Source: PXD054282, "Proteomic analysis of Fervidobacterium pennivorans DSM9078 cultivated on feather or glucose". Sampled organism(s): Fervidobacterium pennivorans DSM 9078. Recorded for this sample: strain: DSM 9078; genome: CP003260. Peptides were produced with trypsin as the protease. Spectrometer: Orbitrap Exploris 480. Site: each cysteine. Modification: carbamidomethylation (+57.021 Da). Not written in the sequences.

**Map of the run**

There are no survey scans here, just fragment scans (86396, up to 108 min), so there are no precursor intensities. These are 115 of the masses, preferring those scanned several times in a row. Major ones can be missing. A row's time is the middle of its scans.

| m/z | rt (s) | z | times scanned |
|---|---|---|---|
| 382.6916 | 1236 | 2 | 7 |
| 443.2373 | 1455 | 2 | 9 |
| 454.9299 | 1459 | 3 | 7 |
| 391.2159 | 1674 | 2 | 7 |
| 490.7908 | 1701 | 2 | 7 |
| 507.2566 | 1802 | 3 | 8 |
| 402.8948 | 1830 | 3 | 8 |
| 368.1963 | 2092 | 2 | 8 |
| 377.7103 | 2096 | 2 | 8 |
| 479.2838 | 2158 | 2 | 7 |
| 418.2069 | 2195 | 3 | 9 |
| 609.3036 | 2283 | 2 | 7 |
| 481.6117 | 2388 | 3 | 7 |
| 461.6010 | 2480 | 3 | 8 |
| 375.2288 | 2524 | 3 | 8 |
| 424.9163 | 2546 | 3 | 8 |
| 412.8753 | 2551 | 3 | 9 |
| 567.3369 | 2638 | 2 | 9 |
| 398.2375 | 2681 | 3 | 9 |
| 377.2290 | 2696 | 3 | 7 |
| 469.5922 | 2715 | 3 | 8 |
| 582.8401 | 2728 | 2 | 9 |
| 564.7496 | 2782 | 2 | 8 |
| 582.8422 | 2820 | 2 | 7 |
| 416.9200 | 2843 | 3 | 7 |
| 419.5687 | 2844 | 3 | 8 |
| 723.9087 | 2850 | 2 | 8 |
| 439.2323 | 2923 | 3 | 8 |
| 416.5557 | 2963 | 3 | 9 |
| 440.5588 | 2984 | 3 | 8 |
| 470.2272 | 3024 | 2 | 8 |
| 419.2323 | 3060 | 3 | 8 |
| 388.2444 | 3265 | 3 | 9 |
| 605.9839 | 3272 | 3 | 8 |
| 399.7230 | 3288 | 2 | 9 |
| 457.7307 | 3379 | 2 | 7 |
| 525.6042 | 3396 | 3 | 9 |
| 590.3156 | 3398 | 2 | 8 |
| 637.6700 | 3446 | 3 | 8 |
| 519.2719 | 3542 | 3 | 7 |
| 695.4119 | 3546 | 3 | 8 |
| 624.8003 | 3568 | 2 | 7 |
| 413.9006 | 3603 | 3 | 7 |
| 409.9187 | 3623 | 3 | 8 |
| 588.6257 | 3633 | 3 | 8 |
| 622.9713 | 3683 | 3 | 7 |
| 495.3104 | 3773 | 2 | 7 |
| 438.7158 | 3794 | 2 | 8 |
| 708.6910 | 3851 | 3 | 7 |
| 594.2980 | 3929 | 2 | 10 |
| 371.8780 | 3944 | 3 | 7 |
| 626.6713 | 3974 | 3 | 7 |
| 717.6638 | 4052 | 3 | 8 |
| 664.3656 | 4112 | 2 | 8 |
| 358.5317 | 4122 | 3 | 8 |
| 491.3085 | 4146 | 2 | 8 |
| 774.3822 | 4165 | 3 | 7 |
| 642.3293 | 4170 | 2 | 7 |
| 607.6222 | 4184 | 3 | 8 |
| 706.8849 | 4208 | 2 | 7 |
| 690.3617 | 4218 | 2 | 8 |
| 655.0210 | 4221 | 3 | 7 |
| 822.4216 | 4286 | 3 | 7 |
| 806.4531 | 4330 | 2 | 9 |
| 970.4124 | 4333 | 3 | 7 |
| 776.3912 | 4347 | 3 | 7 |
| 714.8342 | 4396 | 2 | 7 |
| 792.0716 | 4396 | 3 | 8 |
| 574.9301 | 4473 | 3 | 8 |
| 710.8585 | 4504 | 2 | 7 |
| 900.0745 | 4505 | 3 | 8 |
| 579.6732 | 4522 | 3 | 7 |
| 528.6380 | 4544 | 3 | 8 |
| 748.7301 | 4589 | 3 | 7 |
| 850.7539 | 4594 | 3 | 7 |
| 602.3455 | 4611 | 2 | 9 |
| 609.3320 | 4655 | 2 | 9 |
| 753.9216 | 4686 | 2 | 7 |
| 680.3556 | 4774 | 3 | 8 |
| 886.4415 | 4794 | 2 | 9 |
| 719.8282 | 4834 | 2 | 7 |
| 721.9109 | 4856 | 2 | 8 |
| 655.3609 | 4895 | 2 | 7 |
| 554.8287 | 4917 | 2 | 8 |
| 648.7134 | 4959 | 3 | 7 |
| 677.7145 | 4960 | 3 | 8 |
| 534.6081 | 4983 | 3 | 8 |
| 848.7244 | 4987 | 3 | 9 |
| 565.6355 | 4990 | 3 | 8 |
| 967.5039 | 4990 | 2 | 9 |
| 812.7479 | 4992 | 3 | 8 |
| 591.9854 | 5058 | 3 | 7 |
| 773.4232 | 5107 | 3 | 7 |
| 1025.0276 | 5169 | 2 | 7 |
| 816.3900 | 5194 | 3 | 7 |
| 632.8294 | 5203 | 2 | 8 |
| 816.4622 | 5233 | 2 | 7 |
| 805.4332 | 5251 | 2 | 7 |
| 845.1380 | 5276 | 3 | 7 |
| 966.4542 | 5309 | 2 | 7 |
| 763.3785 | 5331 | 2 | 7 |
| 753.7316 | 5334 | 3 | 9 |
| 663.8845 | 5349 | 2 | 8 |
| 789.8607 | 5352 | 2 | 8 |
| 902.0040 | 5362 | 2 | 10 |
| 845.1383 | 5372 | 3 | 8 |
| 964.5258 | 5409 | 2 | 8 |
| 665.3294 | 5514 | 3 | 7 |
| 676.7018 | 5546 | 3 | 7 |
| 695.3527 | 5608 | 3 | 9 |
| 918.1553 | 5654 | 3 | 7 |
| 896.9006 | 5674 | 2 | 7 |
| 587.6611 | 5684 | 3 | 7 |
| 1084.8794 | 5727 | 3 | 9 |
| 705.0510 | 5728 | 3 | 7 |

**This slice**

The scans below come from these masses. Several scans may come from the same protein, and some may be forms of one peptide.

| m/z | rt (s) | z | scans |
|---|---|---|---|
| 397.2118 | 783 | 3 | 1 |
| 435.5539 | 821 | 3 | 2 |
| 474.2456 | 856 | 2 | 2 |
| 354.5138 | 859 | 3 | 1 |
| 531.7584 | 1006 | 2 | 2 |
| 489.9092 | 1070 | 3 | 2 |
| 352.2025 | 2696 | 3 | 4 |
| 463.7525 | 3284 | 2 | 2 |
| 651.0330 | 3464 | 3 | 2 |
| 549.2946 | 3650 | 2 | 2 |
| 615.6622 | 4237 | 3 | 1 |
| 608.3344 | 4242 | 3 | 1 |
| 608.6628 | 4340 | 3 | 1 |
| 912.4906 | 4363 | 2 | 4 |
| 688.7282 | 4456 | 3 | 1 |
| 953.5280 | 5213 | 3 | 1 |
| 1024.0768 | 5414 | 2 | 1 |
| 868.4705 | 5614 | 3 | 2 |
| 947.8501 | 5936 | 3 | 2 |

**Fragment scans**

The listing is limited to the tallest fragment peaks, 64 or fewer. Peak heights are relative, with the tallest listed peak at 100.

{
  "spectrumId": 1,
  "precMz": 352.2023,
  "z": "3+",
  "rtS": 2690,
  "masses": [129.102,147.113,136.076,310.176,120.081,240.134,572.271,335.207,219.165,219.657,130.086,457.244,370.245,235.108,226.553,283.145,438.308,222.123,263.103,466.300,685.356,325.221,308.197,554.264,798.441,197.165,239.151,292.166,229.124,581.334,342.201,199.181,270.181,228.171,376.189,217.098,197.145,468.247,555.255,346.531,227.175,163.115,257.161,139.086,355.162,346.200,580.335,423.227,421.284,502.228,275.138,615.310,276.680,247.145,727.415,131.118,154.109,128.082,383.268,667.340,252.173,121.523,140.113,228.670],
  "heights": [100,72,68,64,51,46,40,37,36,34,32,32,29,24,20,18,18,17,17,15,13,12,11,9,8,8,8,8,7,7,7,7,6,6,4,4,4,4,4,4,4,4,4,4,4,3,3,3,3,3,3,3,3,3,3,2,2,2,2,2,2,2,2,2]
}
Leading candidate: QKLIDFYK (confidence 99%)
From: ABC-type dipeptide transport system, periplasmic component (Ferpe_0761, H9UBI5)
Fragment annotation: 120.081 (b2-H2O(2+)), 129.102 (y1-H2O), 130.086 (y1-NH3), 136.076 (Y immonium), 147.113 (y1), 199.181 (internal LI-CO), 227.175 (internal LI), 229.124 (y3(2+)), 235.108 (internal DF-CO), 239.151 (b2-H2O), 240.134 (b2-NH3), 257.161 (b2), 263.103 (internal DF), 292.166 (y2-H2O), 310.176 (y2), 342.201 (internal LID), 346.200 (p-H2O(3+)), 346.531 (p-NH3(3+)), 370.245 (b3), 376.189 (internal IDF), 457.244 (y3), 466.300 (b4-NH3), 554.264 (y4-H2O), 572.271 (y4), 581.334 (b5-NH3), 667.340 (y5-H2O), 685.356 (y5), 727.415 (b6-H2O), 798.441 (y6)

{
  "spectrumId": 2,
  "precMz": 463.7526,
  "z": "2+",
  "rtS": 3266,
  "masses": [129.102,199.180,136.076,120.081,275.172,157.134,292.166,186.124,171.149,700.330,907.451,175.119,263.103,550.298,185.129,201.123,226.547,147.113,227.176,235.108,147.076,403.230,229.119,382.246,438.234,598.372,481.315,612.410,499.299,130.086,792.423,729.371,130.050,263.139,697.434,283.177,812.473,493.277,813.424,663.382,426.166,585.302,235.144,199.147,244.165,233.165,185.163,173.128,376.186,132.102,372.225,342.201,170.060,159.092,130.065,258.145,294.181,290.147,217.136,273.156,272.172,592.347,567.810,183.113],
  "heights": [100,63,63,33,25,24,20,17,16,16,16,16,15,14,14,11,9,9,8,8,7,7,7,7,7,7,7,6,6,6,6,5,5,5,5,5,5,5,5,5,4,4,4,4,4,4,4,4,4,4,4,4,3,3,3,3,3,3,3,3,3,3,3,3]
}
Leading candidate: LIDFYKQ (confidence 90%)
From: ABC-type dipeptide transport system, periplasmic component (Ferpe_0761, H9UBI5)
Fragment annotation: 120.081 (F immonium), 130.050 (y1-NH3), 136.076 (Y immonium), 147.076 (y1), 199.180 (a2), 227.176 (b2), 258.145 (y2-NH3), 275.172 (y2), 342.201 (b3), 376.186 (internal IDF), 426.166 (internal DFY), 438.234 (y3), 585.302 (y4), 700.330 (y5)

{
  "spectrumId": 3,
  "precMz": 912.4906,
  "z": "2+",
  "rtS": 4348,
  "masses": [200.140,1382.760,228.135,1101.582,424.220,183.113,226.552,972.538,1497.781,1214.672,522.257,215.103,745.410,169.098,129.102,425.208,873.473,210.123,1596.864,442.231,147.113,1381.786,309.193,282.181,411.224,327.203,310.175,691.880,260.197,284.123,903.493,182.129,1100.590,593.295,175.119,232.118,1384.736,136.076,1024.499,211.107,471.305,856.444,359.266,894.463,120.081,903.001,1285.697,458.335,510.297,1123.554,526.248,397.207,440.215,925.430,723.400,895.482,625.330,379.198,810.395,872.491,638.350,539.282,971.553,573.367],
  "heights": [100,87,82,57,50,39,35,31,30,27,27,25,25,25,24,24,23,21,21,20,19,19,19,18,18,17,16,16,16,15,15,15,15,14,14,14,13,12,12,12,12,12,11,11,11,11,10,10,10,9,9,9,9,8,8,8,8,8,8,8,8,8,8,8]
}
Leading candidate: QVVDPAIEVQGDN(+0.98)VVIK (confidence 99%)
From: ABC-type dipeptide transport system, periplasmic component (Ferpe_0761, H9UBI5)
Fragment annotation: 129.102 (y1-H2O), 147.113 (y1), 169.098 (internal PA), 200.140 (a2), 210.123 (b2-H2O), 211.107 (b2-NH3), 215.103 (internal VD), 228.135 (b2), 260.197 (y2), 282.181 (internal PAI), 284.123 (internal DPA), 309.193 (b3-H2O), 310.175 (b3-NH3), 327.203 (b3), 359.266 (y3), 397.207 (internal DPAI), 411.224 (internal VVDP), 424.220 (b4-H2O), 425.208 (b4-NH3), 442.231 (b4), 458.335 (y4), 522.257 (b5-NH3), 539.282 (b5), 573.367 (y5), 593.295 (b6-NH3), 638.350 (internal PAIEVQ), 691.880 (y13(2+)), 723.400 (b7), 745.410 (y7), 856.444 (y8-NH3), 873.473 (y8), 903.493 (p-H2O(2+)), 972.538 (y9), 1101.582 (y10), 1214.672 (y11), 1285.697 (y12), 1382.760 (y13), 1497.781 (y14), 1596.864 (y15)

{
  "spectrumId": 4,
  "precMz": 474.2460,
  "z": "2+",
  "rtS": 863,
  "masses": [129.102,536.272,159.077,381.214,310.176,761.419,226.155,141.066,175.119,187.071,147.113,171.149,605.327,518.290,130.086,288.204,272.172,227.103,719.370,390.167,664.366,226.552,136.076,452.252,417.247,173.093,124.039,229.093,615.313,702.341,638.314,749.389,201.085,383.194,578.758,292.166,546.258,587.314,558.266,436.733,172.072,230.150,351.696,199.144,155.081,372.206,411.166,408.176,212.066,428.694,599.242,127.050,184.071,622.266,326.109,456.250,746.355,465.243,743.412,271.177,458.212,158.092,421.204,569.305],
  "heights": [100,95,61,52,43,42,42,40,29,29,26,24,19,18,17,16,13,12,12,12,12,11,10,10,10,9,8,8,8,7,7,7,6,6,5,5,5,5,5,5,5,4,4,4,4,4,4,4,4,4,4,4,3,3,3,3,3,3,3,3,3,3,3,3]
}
Leading candidate: GEPKPEYK (confidence 99%)
From: ABC-type dipeptide transport system, periplasmic component (Ferpe_0761, H9UBI5)
Fragment annotation: 129.102 (y1-H2O), 130.086 (y1-NH3), 136.076 (Y immonium), 147.113 (y1), 159.077 (a2), 187.071 (b2), 226.155 (internal PK), 227.103 (internal EP), 292.166 (y2-H2O), 310.176 (y2), 372.206 (y6-H2O(2+)), 381.214 (y6(2+)), 390.167 (internal PEY), 421.204 (y3-H2O), 436.733 (y7-H2O(2+)), 452.252 (internal EPKP), 465.243 (p-H2O(2+)), 536.272 (y4), 615.313 (internal PKPEY), 638.314 (b6), 664.366 (y5), 743.412 (y6-H2O), 761.419 (y6)

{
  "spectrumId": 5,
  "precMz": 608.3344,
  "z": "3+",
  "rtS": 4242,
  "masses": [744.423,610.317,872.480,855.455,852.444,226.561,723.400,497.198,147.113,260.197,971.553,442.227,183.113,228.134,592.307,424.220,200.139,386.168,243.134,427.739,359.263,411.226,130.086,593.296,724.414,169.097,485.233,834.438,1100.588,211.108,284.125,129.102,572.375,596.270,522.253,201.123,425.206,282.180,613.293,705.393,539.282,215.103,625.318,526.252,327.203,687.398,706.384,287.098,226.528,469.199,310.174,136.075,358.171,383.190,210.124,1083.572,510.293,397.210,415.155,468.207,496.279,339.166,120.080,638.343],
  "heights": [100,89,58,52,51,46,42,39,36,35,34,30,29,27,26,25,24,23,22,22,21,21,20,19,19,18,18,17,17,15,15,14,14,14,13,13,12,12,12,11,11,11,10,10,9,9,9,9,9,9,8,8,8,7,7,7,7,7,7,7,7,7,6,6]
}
Against scan 3, this peptide measures about 0.99 Da lighter. The peaks in common include scan 3's b2, b3, b4, b5, b7, y1, y2 and y3. Moved by the same mass: scan 3's y5 to 572.375, y7 to 744.423, y8 to 872.480, y9 to 971.553, y10 to 1100.588.
Leading candidate: QVVDPAIEVQGDNVVIK (confidence 99%)
From: ABC-type dipeptide transport system, periplasmic component (Ferpe_0761, H9UBI5)
Fragment annotation: 129.102 (y1-H2O), 130.086 (y1-NH3), 147.113 (y1), 169.097 (internal PA), 200.139 (a2), 210.124 (b2-H2O), 211.108 (b2-NH3), 215.103 (internal VD), 228.134 (b2), 243.134 (internal IE), 260.197 (y2), 282.180 (internal PAI), 284.125 (internal DPA), 287.098 (internal GDN), 310.174 (b3-NH3), 327.203 (b3), 359.263 (y3), 383.190 (internal VDPA), 386.168 (internal GDNV), 397.210 (internal DPAI), 415.155 (internal QGDN), 424.220 (b4-H2O), 425.206 (b4-NH3), 427.739 (y8-H2O(2+)), 442.227 (b4), 510.293 (internal PAIEV), 522.253 (b5-NH3), 539.282 (b5), 572.375 (y5), 592.307 (b6-H2O), 593.296 (b6-NH3), 610.317 (b6), 687.398 (y6), 705.393 (b7-H2O), 706.384 (b7-NH3), 723.400 (b7), 744.423 (y7), 834.438 (b8-H2O), 852.444 (b8), 855.455 (y8-NH3), 872.480 (y8), 971.553 (y9), 1083.572 (y10-NH3), 1100.588 (y10)

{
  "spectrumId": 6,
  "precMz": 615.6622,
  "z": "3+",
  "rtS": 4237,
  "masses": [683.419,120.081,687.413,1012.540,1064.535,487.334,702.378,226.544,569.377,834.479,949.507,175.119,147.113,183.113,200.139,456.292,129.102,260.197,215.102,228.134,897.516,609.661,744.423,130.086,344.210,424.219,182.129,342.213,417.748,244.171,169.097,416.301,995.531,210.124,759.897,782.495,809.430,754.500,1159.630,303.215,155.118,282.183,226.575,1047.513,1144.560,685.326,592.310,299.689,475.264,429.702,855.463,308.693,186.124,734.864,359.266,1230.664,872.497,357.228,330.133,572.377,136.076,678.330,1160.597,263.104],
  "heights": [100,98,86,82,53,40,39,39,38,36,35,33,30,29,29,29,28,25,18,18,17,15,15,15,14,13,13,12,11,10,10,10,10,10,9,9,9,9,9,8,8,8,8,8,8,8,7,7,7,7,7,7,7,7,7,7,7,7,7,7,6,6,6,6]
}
Against scan 5, the neutral mass is about 21.98 Da heavier. The peaks in common include that scan's b2, y1, y2, y3, y5, y6, y7 and y8.
Leading candidate: QVVDPAIEVQGDNVVIK with a sodium ion in place of a proton (+21.982 Da); the site is not settled (confidence 90%)
From: ABC-type dipeptide transport system, periplasmic component (Ferpe_0761, H9UBI5)
Fragment annotation: 129.102 (y1-H2O), 130.086 (y1-NH3), 147.113 (y1), 200.139 (a2), 210.124 (b2-H2O), 228.134 (b2), 260.197 (y2), 282.183 (internal PAI), 344.210 (y6(2+)), 359.266 (y3), 424.219 (b4-H2O), 572.377 (y5), 592.310 (b6-H2O), 609.661 (p-H2O(3+)), 687.413 (y6), 702.378 (y13(2+)), 744.423 (y7), 759.897 (y14(2+)), 809.430 (y15(2+)), 855.463 (y8-NH3), 872.497 (y8)

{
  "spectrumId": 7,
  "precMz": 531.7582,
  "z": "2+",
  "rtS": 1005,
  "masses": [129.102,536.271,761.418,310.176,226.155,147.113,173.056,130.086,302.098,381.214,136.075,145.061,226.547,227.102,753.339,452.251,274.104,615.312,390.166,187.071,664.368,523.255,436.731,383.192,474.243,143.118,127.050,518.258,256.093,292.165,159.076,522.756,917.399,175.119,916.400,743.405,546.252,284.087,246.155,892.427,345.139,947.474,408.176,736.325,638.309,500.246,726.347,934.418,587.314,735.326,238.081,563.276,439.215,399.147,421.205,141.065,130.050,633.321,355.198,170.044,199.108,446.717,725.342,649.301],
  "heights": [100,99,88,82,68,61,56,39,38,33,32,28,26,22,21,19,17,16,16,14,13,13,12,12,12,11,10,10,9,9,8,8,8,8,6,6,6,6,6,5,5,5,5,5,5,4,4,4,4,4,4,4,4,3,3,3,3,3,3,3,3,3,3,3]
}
Compared with scan 4, this peptide measures about 115.02 Da heavier. The peaks in common include that scan's y1, y2, y4, y5, y6 and y6(2+). Shifted by that mass: scan 4's b2 to 302.098 (b3 here), b6 to 753.339 (b7 here).
Leading candidate: N(+0.98)GEPKPEYK (confidence 99%)
From: ABC-type dipeptide transport system, periplasmic component (Ferpe_0761, H9UBI5)
Fragment annotation: 129.102 (y1-H2O), 130.086 (y1-NH3), 136.075 (Y immonium), 145.061 (a2), 147.113 (y1), 159.076 (internal GE-CO), 173.056 (b2), 187.071 (internal GE), 199.108 (internal EP-CO), 226.155 (internal PK), 227.102 (internal EP), 274.104 (a3), 284.087 (b3-H2O), 292.165 (y2-H2O), 302.098 (b3), 310.176 (y2), 355.198 (internal EPK), 381.214 (y6(2+)), 390.166 (internal PEY), 399.147 (b4), 421.205 (y3-H2O), 436.731 (y7-H2O(2+)), 439.215 (y3), 452.251 (internal EPKP), 474.243 (y8(2+)), 518.258 (y4-H2O), 522.756 (p-H2O(2+)), 536.271 (y4), 615.312 (internal PKPEY), 664.368 (y5), 725.342 (a7), 735.326 (b7-H2O), 743.405 (y6-H2O), 753.339 (b7), 761.418 (y6), 916.400 (b8), 947.474 (y8)

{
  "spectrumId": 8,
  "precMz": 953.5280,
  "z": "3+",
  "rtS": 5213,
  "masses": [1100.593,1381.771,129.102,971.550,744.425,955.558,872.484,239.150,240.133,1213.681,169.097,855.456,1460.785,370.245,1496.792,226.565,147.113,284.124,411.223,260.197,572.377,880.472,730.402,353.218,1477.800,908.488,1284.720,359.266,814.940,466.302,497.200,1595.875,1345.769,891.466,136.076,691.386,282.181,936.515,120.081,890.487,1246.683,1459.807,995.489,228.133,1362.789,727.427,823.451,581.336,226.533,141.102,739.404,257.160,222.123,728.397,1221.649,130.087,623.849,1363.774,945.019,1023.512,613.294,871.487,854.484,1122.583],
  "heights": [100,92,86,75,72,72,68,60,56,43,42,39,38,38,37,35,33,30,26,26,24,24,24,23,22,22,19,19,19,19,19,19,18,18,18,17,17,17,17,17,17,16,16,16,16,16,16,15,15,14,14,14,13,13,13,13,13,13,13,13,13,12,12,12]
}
Relative to scan 5, the neutral mass is about 1035.58 Da heavier. The peaks in common include that scan's y1, y2, y3, y5, y7, y8, y9 and y10. Shifted by that mass: that scan's b3 to 1362.789 (b11 here), b4 to 1477.800 (b12 here).
Leading candidate: QKLIDFYKQVVDPAIEVQGDNVVIK (confidence 99%)
From: ABC-type dipeptide transport system, periplasmic component (Ferpe_0761, H9UBI5)
Fragment annotation: 120.081 (b2-H2O(2+)), 129.102 (y1-H2O), 130.087 (y1-NH3), 136.076 (Y immonium), 141.102 (internal PA-CO), 147.113 (y1), 169.097 (internal PA), 228.133 (internal QV), 239.150 (b2-H2O), 240.133 (b2-NH3), 257.160 (b2), 260.197 (y2), 282.181 (internal PAI), 284.124 (internal DPA), 353.218 (b3-NH3), 359.266 (y3), 370.245 (b3), 411.223 (internal VVDP), 466.302 (b4-NH3), 572.377 (y5), 581.336 (b5-NH3), 623.849 (b10-NH3(2+)), 691.386 (y13(2+)), 728.397 (b6-NH3), 730.402 (b12-H2O(2+)), 739.404 (b12(2+)), 744.425 (y7), 814.940 (b14-NH3(2+)), 823.451 (b14(2+)), 855.456 (y8-NH3), 871.487 (b15-NH3(2+)), 872.484 (y8), 890.487 (b7-H2O), 891.466 (b7-NH3), 908.488 (b7), 971.550 (y9), 1100.593 (y10), 1213.681 (y11), 1246.683 (b10-NH3), 1284.720 (y12), 1362.789 (b11), 1381.771 (y13), 1459.807 (b12-H2O), 1460.785 (b12-NH3), 1477.800 (b12), 1496.792 (y14), 1595.875 (y15)

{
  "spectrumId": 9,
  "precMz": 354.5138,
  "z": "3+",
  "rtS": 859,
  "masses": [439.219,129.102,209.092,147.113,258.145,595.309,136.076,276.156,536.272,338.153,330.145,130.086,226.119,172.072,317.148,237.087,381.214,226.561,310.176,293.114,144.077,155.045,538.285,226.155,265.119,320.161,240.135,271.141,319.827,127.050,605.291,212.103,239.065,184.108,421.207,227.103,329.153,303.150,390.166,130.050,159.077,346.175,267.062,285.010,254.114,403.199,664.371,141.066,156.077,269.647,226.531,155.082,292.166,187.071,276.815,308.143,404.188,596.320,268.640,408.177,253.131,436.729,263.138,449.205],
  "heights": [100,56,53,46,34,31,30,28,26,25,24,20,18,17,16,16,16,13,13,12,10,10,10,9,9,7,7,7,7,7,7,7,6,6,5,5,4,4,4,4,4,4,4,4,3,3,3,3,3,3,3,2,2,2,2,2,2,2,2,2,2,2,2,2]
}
Against scan 7, this peptide measures about 0.98 Da lighter. Recurring here: scan 7's y1, y2, y3, y4, y5 and y6(2+). Shifted by that mass: scan 7's b2 to 172.072.
Leading candidate: NGEPKPEYK (confidence 99%)
From: ABC-type dipeptide transport system, periplasmic component (Ferpe_0761, H9UBI5)
Fragment annotation: 129.102 (y1-H2O), 130.086 (y1-NH3), 136.076 (Y immonium), 144.077 (a2), 147.113 (y1), 155.045 (b2-NH3), 172.072 (b2), 268.640 (y4(2+)), 292.166 (y2-H2O), 310.176 (y2), 381.214 (y6(2+)), 390.166 (internal PEY), 421.207 (y3-H2O), 436.729 (y7-H2O(2+)), 439.219 (y3), 449.205 (b8-H2O(2+)), 536.272 (y4), 664.371 (y5)

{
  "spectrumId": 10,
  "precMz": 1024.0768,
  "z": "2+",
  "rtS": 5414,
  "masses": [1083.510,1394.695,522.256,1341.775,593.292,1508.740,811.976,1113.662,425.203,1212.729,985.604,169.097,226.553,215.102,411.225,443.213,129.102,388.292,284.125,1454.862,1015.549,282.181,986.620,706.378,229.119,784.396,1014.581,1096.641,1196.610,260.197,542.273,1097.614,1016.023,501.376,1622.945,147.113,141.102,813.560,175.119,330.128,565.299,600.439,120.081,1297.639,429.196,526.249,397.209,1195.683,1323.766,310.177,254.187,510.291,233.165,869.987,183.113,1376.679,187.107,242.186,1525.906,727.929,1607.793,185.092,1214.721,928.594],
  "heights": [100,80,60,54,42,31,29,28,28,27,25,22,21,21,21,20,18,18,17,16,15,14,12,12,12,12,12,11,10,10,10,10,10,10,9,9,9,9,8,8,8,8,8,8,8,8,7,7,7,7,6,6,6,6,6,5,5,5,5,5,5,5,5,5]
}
Leading candidate: (-17.03)-QVVDPAIEVQGDNVVIKLK (confidence 99%)
From: ABC-type dipeptide transport system, periplasmic component (Ferpe_0761, H9UBI5)
Fragment annotation: 129.102 (y1-H2O), 141.102 (internal PA-CO), 147.113 (y1), 169.097 (internal PA), 183.113 (a2), 187.107 (internal VD-CO), 215.102 (internal VD), 229.119 (internal EV), 242.186 (y2-H2O), 260.197 (y2), 282.181 (a3), 284.125 (internal DPA), 310.177 (b3), 388.292 (y3), 397.209 (a4), 411.225 (internal VVDP), 425.203 (b4), 501.376 (y4), 510.291 (internal PAIEV), 522.256 (b5), 565.299 (a6), 593.292 (b6), 600.439 (y5), 706.378 (b7), 727.929 (y13(2+)), 811.976 (y15(2+)), 813.560 (y7), 985.604 (y9), 1096.641 (y10-NH3), 1113.662 (y10), 1212.729 (y11), 1323.766 (y12-H2O), 1341.775 (y12), 1454.862 (y13), 1525.906 (y14), 1622.945 (y15)

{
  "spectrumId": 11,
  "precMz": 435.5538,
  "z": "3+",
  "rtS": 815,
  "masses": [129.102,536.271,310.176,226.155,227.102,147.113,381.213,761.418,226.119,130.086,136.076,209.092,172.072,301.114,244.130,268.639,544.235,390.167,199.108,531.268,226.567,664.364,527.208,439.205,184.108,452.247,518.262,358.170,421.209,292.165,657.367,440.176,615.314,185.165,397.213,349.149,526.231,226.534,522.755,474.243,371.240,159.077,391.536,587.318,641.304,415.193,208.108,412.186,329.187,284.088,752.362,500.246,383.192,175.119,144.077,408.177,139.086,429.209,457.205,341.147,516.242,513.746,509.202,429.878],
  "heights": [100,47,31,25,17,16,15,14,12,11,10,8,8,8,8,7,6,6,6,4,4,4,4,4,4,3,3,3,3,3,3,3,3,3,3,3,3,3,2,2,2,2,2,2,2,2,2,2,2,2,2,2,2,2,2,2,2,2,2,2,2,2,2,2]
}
Against scan 9, the neutral mass is about 243.12 Da heavier. Recurring here: scan 9's y1, y2, y4, y4(2+), y5 and y6(2+). Moved by the same mass: scan 9's b2 to 415.193 (b4 here).
Leading candidate: DKNGEPKPEYK (confidence 99%)
From: ABC-type dipeptide transport system, periplasmic component (Ferpe_0761, H9UBI5)
Fragment annotation: 129.102 (y1-H2O), 130.086 (y1-NH3), 136.076 (Y immonium), 144.077 (internal NG-CO), 147.113 (y1), 172.072 (internal NG), 226.119 (b2-H2O), 226.155 (internal PK), 227.102 (b2-NH3), 244.130 (b2), 268.639 (y4(2+)), 292.165 (y2-H2O), 301.114 (internal NGE), 310.176 (y2), 341.147 (b3-NH3), 358.170 (b3), 381.213 (y6(2+)), 390.167 (internal PEY), 397.213 (y10(3+)), 415.193 (b4), 421.209 (y3-H2O), 429.209 (internal KNGE), 429.878 (p-NH3(3+)), 452.247 (internal EPKP), 474.243 (y8(2+)), 516.242 (a5), 518.262 (y4-H2O), 522.755 (y9-NH3(2+)), 526.231 (b5-H2O), 527.208 (b5-NH3), 531.268 (y9(2+)), 536.271 (y4), 544.235 (b5), 615.314 (internal PKPEY), 664.364 (y5), 752.362 (b7-NH3), 761.418 (y6)

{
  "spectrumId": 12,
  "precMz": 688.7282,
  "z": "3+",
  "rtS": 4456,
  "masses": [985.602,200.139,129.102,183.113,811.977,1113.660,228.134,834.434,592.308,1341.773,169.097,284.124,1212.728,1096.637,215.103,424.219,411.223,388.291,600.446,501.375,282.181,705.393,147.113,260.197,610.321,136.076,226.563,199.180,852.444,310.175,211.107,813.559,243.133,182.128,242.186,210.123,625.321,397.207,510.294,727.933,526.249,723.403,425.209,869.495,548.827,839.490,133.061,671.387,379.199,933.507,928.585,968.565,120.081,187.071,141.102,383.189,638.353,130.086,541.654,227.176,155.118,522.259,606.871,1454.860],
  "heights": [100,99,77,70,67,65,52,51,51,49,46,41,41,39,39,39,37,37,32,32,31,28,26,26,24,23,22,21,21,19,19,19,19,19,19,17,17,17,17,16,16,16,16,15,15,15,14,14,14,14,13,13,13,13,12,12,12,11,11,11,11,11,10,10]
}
Relative to scan 10, the neutral mass is about 17.02 Da heavier. Shared peaks include scan 10's y7, y9, y10, y11, y12, y13, y13(2+) and y15(2+). Moved by the same mass: that scan's b6 to 610.321, b7 to 723.403.
Leading candidate: QVVDPAIEVQGDNVVIKLK (confidence 99%)
From: ABC-type dipeptide transport system, periplasmic component (Ferpe_0761, H9UBI5)
Fragment annotation: 129.102 (y1-H2O), 130.086 (y1-NH3), 141.102 (internal PA-CO), 147.113 (y1), 169.097 (internal PA), 200.139 (a2), 210.123 (b2-H2O), 211.107 (b2-NH3), 215.103 (internal VD), 228.134 (b2), 242.186 (y2-H2O), 243.133 (internal IE), 260.197 (y2), 282.181 (internal PAI), 284.124 (internal DPA), 310.175 (b3-NH3), 388.291 (y3), 397.207 (internal DPAI), 411.223 (internal VVDP), 424.219 (b4-H2O), 425.209 (b4-NH3), 501.375 (y4), 510.294 (internal PAIEV), 522.259 (b5-NH3), 548.827 (y10-NH3(2+)), 592.308 (b6-H2O), 600.446 (y5), 606.871 (y11(2+)), 610.321 (b6), 638.353 (internal PAIEVQ), 671.387 (y12(2+)), 705.393 (b7-H2O), 723.403 (b7), 727.933 (y13(2+)), 811.977 (y15(2+)), 813.559 (y7), 834.434 (b8-H2O), 852.444 (b8), 869.495 (y16(2+)), 928.585 (y8), 933.507 (b9-H2O), 968.565 (y18(2+)), 985.602 (y9), 1096.637 (y10-NH3), 1113.660 (y10), 1212.728 (y11), 1341.773 (y12), 1454.860 (y13)

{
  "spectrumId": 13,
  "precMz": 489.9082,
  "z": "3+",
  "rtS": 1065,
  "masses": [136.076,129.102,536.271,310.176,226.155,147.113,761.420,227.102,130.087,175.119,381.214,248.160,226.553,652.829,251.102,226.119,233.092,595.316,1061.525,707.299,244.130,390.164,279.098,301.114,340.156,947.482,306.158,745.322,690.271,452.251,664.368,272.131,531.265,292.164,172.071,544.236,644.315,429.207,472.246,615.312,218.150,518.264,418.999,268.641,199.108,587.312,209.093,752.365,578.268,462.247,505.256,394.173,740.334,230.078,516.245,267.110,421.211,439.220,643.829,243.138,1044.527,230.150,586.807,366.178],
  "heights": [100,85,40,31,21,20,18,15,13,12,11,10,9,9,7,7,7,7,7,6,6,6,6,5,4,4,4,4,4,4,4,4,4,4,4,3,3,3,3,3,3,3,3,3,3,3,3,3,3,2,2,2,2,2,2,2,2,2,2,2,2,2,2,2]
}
Against scan 11, the neutral mass is about 163.06 Da heavier. Recurring here: scan 11's y1, y2, y4, y4(2+), y5, y6, y6(2+) and y9(2+). Moved by the same mass: that scan's b5 to 707.299 (b6 here).
Leading candidate: YDKNGEPKPEYK (confidence 99%)
From: ABC-type dipeptide transport system, periplasmic component (Ferpe_0761, H9UBI5)
Fragment annotation: 129.102 (y1-H2O), 130.087 (y1-NH3), 136.076 (Y immonium), 147.113 (y1), 172.071 (internal NG), 199.108 (internal EP-CO), 209.093 (internal EP-H2O), 226.155 (internal PK), 227.102 (internal EP), 244.130 (internal DK), 251.102 (a2), 268.641 (y4(2+)), 279.098 (b2), 292.164 (y2-H2O), 301.114 (internal NGE), 310.176 (y2), 381.214 (y6(2+)), 390.164 (b3-NH3), 421.211 (y3-H2O), 429.207 (internal KNGE), 439.220 (y3), 452.251 (internal EPKP), 518.264 (y4-H2O), 531.265 (y9(2+)), 536.271 (y4), 586.807 (y10-NH3(2+)), 587.312 (y10-NH3(2+) isotope), 595.316 (y10(2+)), 615.312 (internal PKPEY), 643.829 (y11-H2O(2+)), 644.315 (y11-NH3(2+)), 652.829 (y11(2+)), 664.368 (y5), 690.271 (b6-NH3), 707.299 (b6), 761.420 (y6), 947.482 (y8), 1061.525 (y9)

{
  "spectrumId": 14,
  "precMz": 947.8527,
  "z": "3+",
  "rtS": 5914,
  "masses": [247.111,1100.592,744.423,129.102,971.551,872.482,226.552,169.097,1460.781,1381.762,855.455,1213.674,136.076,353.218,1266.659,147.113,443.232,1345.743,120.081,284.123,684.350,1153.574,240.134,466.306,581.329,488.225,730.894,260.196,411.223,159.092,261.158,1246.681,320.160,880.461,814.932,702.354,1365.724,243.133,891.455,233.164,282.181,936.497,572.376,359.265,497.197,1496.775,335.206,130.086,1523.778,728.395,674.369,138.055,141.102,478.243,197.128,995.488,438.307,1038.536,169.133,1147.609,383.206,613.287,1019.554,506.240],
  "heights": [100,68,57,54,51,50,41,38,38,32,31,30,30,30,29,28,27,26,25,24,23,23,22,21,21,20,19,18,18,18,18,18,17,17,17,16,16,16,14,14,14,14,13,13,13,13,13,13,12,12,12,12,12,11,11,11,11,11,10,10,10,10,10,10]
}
Compared with scan 8, the neutral mass is about 17.03 Da lighter. The peaks in common include scan 8's y3, y5, y7, y8, y9, y10, y11 and y13. Shifted by that mass: scan 8's b2 to 240.134, b3 to 353.218, b7 to 891.455, b11 to 1345.743, b12 to 1460.781.
Leading candidate: (-17.03)-QKLIDFYKQVVDPAIEVQGDNVVIK (confidence 99%)
From: ABC-type dipeptide transport system, periplasmic component (Ferpe_0761, H9UBI5)
Fragment annotation: 120.081 (F immonium), 129.102 (y1-H2O), 130.086 (y1-NH3), 136.076 (Y immonium), 141.102 (internal PA-CO), 147.113 (y1), 169.097 (internal PA), 240.134 (b2), 243.133 (internal IE), 260.196 (y2), 282.181 (internal PAI), 284.123 (internal DPA), 335.206 (b3-H2O), 353.218 (b3), 359.265 (y3), 411.223 (internal VVDP), 438.307 (a4), 466.306 (b4), 572.376 (y5), 581.329 (b5), 728.395 (b6), 730.894 (b12(2+)), 744.423 (y7), 814.932 (b14(2+)), 855.455 (y8-NH3), 872.482 (y8), 891.455 (b7), 971.551 (y9), 1019.554 (b8), 1100.592 (y10), 1147.609 (b9), 1213.674 (y11), 1246.681 (b10), 1345.743 (b11), 1381.762 (y13), 1460.781 (b12)

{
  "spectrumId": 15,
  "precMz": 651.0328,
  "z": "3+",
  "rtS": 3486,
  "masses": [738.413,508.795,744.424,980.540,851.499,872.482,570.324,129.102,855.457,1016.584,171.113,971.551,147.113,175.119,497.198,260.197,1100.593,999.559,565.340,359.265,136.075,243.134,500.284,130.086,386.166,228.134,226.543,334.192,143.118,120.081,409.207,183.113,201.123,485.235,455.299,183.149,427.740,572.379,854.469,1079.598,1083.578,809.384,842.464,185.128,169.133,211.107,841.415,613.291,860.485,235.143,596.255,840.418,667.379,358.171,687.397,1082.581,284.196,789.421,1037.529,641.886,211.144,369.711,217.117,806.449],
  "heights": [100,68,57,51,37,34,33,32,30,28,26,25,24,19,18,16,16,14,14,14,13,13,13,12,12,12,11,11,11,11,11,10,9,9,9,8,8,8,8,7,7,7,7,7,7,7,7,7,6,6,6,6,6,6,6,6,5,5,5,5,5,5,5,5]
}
Against scan 5, this peptide measures about 128.10 Da heavier. Recurring here: that scan's y2, y3, y5, y6, y7, y8, y9 and y10. Shifted by that mass: that scan's b3 to 455.299 (b4 here), b4 to 570.324 (b5 here), b5 to 667.379 (b6 here), b6 to 738.413 (b7 here), b7 to 851.499 (b8 here).
Leading candidate: KQVVDPAIEVQGDNVVIK (confidence 99%)
From: ABC-type dipeptide transport system, periplasmic component (Ferpe_0761, H9UBI5)
Fragment annotation: 120.081 (b2-H2O(2+)), 129.102 (y1-H2O), 130.086 (y1-NH3), 147.113 (y1), 185.128 (internal AI), 228.134 (internal QV), 243.134 (internal IE), 260.197 (y2), 334.192 (b6(2+)), 359.265 (y3), 369.711 (b7(2+)), 386.166 (internal GDNV), 427.740 (y8-H2O(2+)), 455.299 (b4), 570.324 (b5), 572.379 (y5), 667.379 (b6), 687.397 (y6), 738.413 (b7), 744.424 (y7), 851.499 (b8), 854.469 (y8-H2O), 855.457 (y8-NH3), 872.482 (y8), 971.551 (y9), 980.540 (b9), 1079.598 (b10), 1082.581 (y10-H2O), 1083.578 (y10-H2O isotope), 1100.593 (y10)

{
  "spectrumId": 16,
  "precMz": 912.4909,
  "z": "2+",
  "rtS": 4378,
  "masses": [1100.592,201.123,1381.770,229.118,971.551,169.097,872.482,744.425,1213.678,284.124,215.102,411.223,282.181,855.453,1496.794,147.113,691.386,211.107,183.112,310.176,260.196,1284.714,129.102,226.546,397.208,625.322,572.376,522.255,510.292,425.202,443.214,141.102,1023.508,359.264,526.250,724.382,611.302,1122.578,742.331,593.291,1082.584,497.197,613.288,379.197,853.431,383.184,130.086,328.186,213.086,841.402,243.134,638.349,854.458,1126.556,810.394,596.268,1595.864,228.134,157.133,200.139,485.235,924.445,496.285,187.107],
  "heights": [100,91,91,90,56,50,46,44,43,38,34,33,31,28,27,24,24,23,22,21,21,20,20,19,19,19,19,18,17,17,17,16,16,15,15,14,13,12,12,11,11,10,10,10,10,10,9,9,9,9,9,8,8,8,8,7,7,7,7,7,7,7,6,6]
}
The same precursor as scan 3. A modification may sit on another residue here, which would move the fragments between the two sites. Recurring here: that scan's y1, y2 and y3.
Leading candidate: Q(+0.98)VVDPAIEVQGDNVVIK (confidence 99%)
From: ABC-type dipeptide transport system, periplasmic component (Ferpe_0761, H9UBI5)
Fragment annotation: 129.102 (y1-H2O), 130.086 (y1-NH3), 141.102 (internal PA-CO), 147.113 (y1), 169.097 (internal PA), 187.107 (internal VD-CO), 200.139 (internal VQ-CO), 201.123 (a2), 211.107 (b2-H2O), 213.086 (internal DP), 215.102 (internal VD), 228.134 (internal VQ), 229.118 (b2), 243.134 (internal IE), 260.196 (y2), 282.181 (internal PAI), 284.124 (internal DPA), 310.176 (b3-H2O), 328.186 (b3), 359.264 (y3), 397.208 (internal DPAI), 411.223 (internal VVDP), 425.202 (b4-H2O), 443.214 (b4), 510.292 (internal PAIEV), 522.255 (b5-H2O), 572.376 (y5), 593.291 (b6-H2O), 611.302 (b6), 638.349 (internal PAIEVQ), 691.386 (y13(2+)), 724.382 (b7), 744.425 (y7), 853.431 (b8), 855.453 (y8-NH3), 872.482 (y8), 971.551 (y9), 1082.584 (y10-H2O), 1100.592 (y10), 1213.678 (y11), 1284.714 (y12), 1381.770 (y13), 1496.794 (y14), 1595.864 (y15)

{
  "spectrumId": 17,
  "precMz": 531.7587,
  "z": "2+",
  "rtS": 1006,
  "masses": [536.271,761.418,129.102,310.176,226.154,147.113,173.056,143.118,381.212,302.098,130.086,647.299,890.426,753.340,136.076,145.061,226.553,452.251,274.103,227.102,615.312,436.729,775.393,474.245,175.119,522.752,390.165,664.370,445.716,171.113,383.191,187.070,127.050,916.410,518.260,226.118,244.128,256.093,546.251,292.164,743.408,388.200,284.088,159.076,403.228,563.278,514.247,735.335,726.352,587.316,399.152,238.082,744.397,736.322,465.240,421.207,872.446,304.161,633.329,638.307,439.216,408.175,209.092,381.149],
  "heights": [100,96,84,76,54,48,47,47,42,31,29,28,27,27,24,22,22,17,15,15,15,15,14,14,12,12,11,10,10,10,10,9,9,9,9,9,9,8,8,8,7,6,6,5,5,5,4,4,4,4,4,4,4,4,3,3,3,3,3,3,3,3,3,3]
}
The same precursor as scan 7 and at about the same time. The peaks in common include scan 7's y1, y2, y3, y4, y5, y6, y6(2+) and y8(2+).
Leading candidate: N(+0.98)GEPKPEYK (confidence 99%)
From: ABC-type dipeptide transport system, periplasmic component (Ferpe_0761, H9UBI5)
Fragment annotation: 129.102 (y1-H2O), 130.086 (y1-NH3), 136.076 (Y immonium), 145.061 (a2), 147.113 (y1), 159.076 (internal GE-CO), 173.056 (b2), 187.070 (internal GE), 209.092 (internal EP-H2O), 226.154 (internal PK), 227.102 (internal EP), 274.103 (a3), 284.088 (b3-H2O), 292.164 (y2-H2O), 302.098 (b3), 310.176 (y2), 381.212 (y6(2+)), 390.165 (internal PEY), 399.152 (b4), 421.207 (y3-H2O), 436.729 (y7-H2O(2+)), 439.216 (y3), 452.251 (internal EPKP), 465.240 (y8-H2O(2+)), 474.245 (y8(2+)), 518.260 (y4-H2O), 522.752 (p-H2O(2+)), 536.271 (y4), 615.312 (internal PKPEY), 664.370 (y5), 735.335 (b7-H2O), 743.408 (y6-H2O), 744.397 (y6-NH3), 753.340 (b7), 761.418 (y6), 872.446 (y7-H2O), 916.410 (b8)

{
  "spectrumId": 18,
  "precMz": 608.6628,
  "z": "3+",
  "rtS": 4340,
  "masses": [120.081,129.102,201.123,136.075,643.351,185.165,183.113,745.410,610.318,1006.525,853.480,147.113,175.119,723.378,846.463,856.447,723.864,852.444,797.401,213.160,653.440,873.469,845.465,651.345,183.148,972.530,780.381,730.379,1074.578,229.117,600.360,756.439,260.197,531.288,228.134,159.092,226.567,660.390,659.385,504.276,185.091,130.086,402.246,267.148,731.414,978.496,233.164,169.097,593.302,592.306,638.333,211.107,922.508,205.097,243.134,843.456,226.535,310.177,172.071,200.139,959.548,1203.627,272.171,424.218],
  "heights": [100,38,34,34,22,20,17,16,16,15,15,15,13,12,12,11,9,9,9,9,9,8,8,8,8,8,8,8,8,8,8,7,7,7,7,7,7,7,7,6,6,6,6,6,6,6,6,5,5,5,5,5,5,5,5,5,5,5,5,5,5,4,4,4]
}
The same neutral mass as scan 3, in a different charge state and at about the same time. Recurring here: that scan's b2, y1, y2, y7, y8 and y9.
Leading candidate: QVVDPAIEVQGDN(+0.98)VVIK (confidence 90%)
From: ABC-type dipeptide transport system, periplasmic component (Ferpe_0761, H9UBI5)
Fragment annotation: 129.102 (y1-H2O), 130.086 (y1-NH3), 147.113 (y1), 200.139 (a2), 211.107 (b2-NH3), 228.134 (b2), 260.197 (y2), 310.177 (b3-NH3), 424.218 (b4-H2O), 592.306 (b6-H2O), 610.318 (b6), 643.351 (y12(2+)), 745.410 (y7), 852.444 (b8), 856.447 (y8-NH3), 873.469 (y8), 972.530 (y9)

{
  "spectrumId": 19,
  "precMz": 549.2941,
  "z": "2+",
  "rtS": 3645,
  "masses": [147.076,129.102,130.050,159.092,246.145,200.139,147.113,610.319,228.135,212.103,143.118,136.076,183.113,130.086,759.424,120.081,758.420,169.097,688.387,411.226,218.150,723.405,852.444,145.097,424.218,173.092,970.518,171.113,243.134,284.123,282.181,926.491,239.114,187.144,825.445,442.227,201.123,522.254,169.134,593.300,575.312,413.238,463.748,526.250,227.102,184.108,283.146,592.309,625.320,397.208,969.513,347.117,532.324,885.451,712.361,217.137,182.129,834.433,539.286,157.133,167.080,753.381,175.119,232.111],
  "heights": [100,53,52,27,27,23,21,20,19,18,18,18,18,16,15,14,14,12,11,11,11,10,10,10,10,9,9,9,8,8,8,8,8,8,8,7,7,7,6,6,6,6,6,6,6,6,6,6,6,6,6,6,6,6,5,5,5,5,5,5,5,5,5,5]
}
Compared with scan 5, this peptide measures about 725.41 Da lighter. Recurring here: scan 5's b2, b4, b5, b6, b7 and b8. Shifted by that mass: scan 5's y8 to 147.076 (y1 here), y9 to 246.145 (y2 here).
Leading candidate: QVVDPAIEVQ (confidence 99%)
From: ABC-type dipeptide transport system, periplasmic component (Ferpe_0761, H9UBI5)
Fragment annotation: 130.050 (y1-NH3), 147.076 (y1), 200.139 (a2), 228.135 (b2), 246.145 (y2), 282.181 (internal PAI), 284.123 (internal DPA), 397.208 (internal DPAI), 411.226 (internal VVDP), 413.238 (internal AIEV), 424.218 (b4-H2O), 442.227 (b4), 522.254 (b5-NH3), 539.286 (b5), 592.309 (b6-H2O), 593.300 (b6-NH3), 610.319 (b6), 723.405 (b7), 753.381 (y7-H2O), 834.433 (b8-H2O), 852.444 (b8), 969.513 (y9)

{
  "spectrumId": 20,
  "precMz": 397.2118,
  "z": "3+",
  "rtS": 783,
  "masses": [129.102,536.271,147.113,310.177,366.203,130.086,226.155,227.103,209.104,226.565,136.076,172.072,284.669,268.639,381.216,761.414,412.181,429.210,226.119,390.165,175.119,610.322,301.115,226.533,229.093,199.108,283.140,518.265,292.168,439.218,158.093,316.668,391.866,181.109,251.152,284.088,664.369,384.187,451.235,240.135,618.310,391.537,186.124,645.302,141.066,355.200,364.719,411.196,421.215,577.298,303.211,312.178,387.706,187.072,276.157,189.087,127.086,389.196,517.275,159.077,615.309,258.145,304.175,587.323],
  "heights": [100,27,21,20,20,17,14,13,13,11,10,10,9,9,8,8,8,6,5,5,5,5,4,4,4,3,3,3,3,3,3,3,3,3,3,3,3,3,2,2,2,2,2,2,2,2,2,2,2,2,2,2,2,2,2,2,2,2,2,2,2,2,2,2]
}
Relative to scan 11, this peptide measures about 115.03 Da lighter. Recurring here: that scan's y1, y2, y4, y4(2+), y5, y6 and y6(2+). Moved by the same mass: that scan's b5 to 429.210 (b4 here).
Leading candidate: KNGEPKPEYK (confidence 99%)
From: ABC-type dipeptide transport system, periplasmic component (Ferpe_0761, H9UBI5)
Fragment annotation: 129.102 (y1-H2O), 130.086 (y1-NH3), 136.076 (Y immonium), 147.113 (y1), 226.119 (b2-NH3), 268.639 (y4(2+)), 283.140 (b3-NH3), 301.115 (internal NGE), 310.177 (y2), 355.200 (internal EPK), 381.216 (y6(2+)), 390.165 (internal PEY), 391.537 (p-NH3(3+)), 411.196 (b4-H2O), 412.181 (b4-NH3), 429.210 (b4), 439.218 (y3), 518.265 (y4-H2O), 536.271 (y4), 615.309 (internal PKPEY), 664.369 (y5), 761.414 (y6)

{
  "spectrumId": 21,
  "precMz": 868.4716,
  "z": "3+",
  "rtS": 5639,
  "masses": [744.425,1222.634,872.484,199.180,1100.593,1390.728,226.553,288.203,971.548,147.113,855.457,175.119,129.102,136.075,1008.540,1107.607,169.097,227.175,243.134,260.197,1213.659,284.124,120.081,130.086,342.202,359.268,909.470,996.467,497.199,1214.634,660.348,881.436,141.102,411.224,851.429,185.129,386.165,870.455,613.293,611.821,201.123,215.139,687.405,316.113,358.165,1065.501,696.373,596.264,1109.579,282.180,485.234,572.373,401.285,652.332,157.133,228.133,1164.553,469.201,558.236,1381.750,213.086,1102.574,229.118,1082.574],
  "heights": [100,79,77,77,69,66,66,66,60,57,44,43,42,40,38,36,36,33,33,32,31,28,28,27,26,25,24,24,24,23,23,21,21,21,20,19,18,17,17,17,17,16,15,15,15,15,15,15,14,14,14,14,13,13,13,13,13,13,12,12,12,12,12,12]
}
Against scan 16, this peptide measures about 779.43 Da heavier. Recurring here: that scan's y1, y2, y3, y5, y7, y8, y9 and y10. Shifted by that mass: that scan's b2 to 1008.540 (b8 here), b3 to 1107.607 (b9 here), b4 to 1222.634 (b10 here), b6 to 1390.728 (b12 here).
Leading candidate: LIDFYKQ(+0.98)VVDPAIEVQGDNVVIK (confidence 98%)
From: ABC-type dipeptide transport system, periplasmic component (Ferpe_0761, H9UBI5)
Fragment annotation: 120.081 (F immonium), 129.102 (y1-H2O), 130.086 (y1-NH3), 136.075 (Y immonium), 141.102 (internal PA-CO), 147.113 (y1), 157.133 (internal AI-CO), 169.097 (internal PA), 185.129 (internal AI), 199.180 (a2), 201.123 (internal ID-CO), 213.086 (internal DP), 215.139 (internal IE-CO), 227.175 (b2), 228.133 (internal VQ), 229.118 (internal ID), 243.134 (internal IE), 260.197 (y2), 282.180 (internal PAI), 284.124 (internal DPA), 342.202 (b3), 359.268 (y3), 386.165 (internal GDNV), 411.224 (internal VVDP), 572.373 (y5), 611.821 (b10(2+)), 652.332 (b5), 660.348 (b11(2+)), 687.405 (y6), 744.425 (y7), 855.457 (y8-NH3), 872.484 (y8), 909.470 (b7), 971.548 (y9), 1008.540 (b8), 1082.574 (y10-H2O), 1100.593 (y10), 1107.607 (b9), 1222.634 (b10), 1390.728 (b12)

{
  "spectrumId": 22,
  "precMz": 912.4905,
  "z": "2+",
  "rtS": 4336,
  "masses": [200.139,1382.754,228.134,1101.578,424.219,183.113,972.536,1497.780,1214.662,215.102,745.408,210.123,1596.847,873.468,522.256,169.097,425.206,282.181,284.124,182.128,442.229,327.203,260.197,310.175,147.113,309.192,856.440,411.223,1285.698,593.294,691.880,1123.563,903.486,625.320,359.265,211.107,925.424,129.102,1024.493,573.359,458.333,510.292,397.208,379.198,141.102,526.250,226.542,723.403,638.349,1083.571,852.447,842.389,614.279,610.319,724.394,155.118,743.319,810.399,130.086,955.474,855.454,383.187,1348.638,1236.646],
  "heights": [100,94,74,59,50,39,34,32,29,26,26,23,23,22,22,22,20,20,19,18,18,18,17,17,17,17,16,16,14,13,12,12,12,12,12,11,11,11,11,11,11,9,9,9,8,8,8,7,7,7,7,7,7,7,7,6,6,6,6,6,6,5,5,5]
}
Same neutral mass as scan 18, at another charge and at about the same time. Recurring here: that scan's b2, b6, b8, y1, y2, y7, y8 and y9.
Leading candidate: QVVDPAIEVQGDN(+0.98)VVIK (confidence 99%)
From: ABC-type dipeptide transport system, periplasmic component (Ferpe_0761, H9UBI5)
Fragment annotation: 129.102 (y1-H2O), 130.086 (y1-NH3), 141.102 (internal PA-CO), 147.113 (y1), 169.097 (internal PA), 200.139 (a2), 210.123 (b2-H2O), 211.107 (b2-NH3), 215.102 (internal VD), 228.134 (b2), 260.197 (y2), 282.181 (internal PAI), 284.124 (internal DPA), 309.192 (b3-H2O), 310.175 (b3-NH3), 327.203 (b3), 359.265 (y3), 397.208 (internal DPAI), 411.223 (internal VVDP), 424.219 (b4-H2O), 425.206 (b4-NH3), 442.229 (b4), 458.333 (y4), 510.292 (internal PAIEV), 522.256 (b5-NH3), 573.359 (y5), 593.294 (b6-NH3), 610.319 (b6), 638.349 (internal PAIEVQ), 691.880 (y13(2+)), 723.403 (b7), 745.408 (y7), 852.447 (b8), 855.454 (y8-H2O), 856.440 (y8-NH3), 873.468 (y8), 903.486 (p-H2O(2+)), 972.536 (y9), 1083.571 (y10-H2O), 1101.578 (y10), 1214.662 (y11), 1285.698 (y12), 1348.638 (b13-H2O), 1382.754 (y13), 1497.780 (y14), 1596.847 (y15)

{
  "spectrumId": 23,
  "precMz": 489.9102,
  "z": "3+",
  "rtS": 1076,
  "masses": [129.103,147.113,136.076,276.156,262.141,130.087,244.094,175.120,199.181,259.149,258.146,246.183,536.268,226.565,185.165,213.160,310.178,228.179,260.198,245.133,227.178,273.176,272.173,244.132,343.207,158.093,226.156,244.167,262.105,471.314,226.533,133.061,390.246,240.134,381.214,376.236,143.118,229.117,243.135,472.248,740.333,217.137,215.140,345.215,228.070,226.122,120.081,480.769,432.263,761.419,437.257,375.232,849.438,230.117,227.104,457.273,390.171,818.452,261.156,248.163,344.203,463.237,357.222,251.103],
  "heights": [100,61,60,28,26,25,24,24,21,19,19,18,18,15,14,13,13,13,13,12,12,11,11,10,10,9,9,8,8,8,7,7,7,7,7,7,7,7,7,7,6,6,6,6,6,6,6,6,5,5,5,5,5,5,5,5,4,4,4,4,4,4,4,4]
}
The same precursor as scan 13 and at about the same time. The peaks in common include scan 13's y1, y2, y4, y6 and y6(2+).
Leading candidate: YDKNGEPKPEYK (confidence 60%); MRRFCTTGPVDK (confidence 5%)
More than one sequence is compatible with the scan.
From: ABC-type dipeptide transport system, periplasmic component (Ferpe_0761, H9UBI5), if the peptide is right
Fragment annotation (best match): 129.103 (y1-H2O), 130.087 (y1-NH3), 136.076 (Y immonium), 147.113 (y1), 251.103 (a2), 310.178 (y2), 381.214 (y6(2+)), 390.171 (b3-NH3), 536.268 (y4), 761.419 (y6)

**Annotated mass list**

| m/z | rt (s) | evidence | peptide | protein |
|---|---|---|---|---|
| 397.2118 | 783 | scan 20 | KNGEPKPEYK | ABC-type dipeptide transport system, periplasmic component (H9UBI5) |
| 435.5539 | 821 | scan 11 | DKNGEPKPEYK | ABC-type dipeptide transport system, periplasmic component (H9UBI5) |
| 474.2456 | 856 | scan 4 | GEPKPEYK | ABC-type dipeptide transport system, periplasmic component (H9UBI5) |
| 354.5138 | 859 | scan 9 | NGEPKPEYK | ABC-type dipeptide transport system, periplasmic component (H9UBI5) |
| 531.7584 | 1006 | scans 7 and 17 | N(+0.98)GEPKPEYK | ABC-type dipeptide transport system, periplasmic component (H9UBI5) |
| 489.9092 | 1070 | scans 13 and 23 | YDKNGEPKPEYK | ABC-type dipeptide transport system, periplasmic component (H9UBI5) |
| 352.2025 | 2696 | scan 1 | QKLIDFYK | ABC-type dipeptide transport system, periplasmic component (H9UBI5) |
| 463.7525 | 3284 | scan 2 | LIDFYKQ | ABC-type dipeptide transport system, periplasmic component (H9UBI5) |
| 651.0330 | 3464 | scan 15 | KQVVDPAIEVQGDNVVIK | ABC-type dipeptide transport system, periplasmic component (H9UBI5) |
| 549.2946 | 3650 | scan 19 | QVVDPAIEVQ | ABC-type dipeptide transport system, periplasmic component (H9UBI5) |
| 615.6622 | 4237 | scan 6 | QVVDPAIEVQGDNVVIK with a sodium ion in place of a proton (+21.982 Da); the site is not settled | ABC-type dipeptide transport system, periplasmic component (H9UBI5) |
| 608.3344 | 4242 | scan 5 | QVVDPAIEVQGDNVVIK | ABC-type dipeptide transport system, periplasmic component (H9UBI5) |
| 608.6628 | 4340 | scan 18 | QVVDPAIEVQGDN(+0.98)VVIK | ABC-type dipeptide transport system, periplasmic component (H9UBI5) |
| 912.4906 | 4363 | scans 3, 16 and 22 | Q(+0.98)VVDPAIEVQGDNVVIK | ABC-type dipeptide transport system, periplasmic component (H9UBI5) |
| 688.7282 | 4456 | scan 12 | QVVDPAIEVQGDNVVIKLK | ABC-type dipeptide transport system, periplasmic component (H9UBI5) |
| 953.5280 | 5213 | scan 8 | QKLIDFYKQVVDPAIEVQGDNVVIK | ABC-type dipeptide transport system, periplasmic component (H9UBI5) |
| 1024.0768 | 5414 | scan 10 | (-17.03)-QVVDPAIEVQGDNVVIKLK | ABC-type dipeptide transport system, periplasmic component (H9UBI5) |
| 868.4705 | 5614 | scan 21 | LIDFYKQ(+0.98)VVDPAIEVQGDNVVIK | ABC-type dipeptide transport system, periplasmic component (H9UBI5) |
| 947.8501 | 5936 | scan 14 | (-17.03)-QKLIDFYKQVVDPAIEVQGDNVVIK | ABC-type dipeptide transport system, periplasmic component (H9UBI5) |

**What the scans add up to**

- Scans 1, 2, 3, 4, 5, 6, 7, 8, 9, 10, 11, 12, 13, 14, 15, 16, 17, 18, 19, 20, 21 and 22: 13 peptides of ABC-type dipeptide transport system, periplasmic component (Ferpe_0761, H9UBI5). These scans cover residues 158-196 of its 615 residues. Scan 23 may belong here too.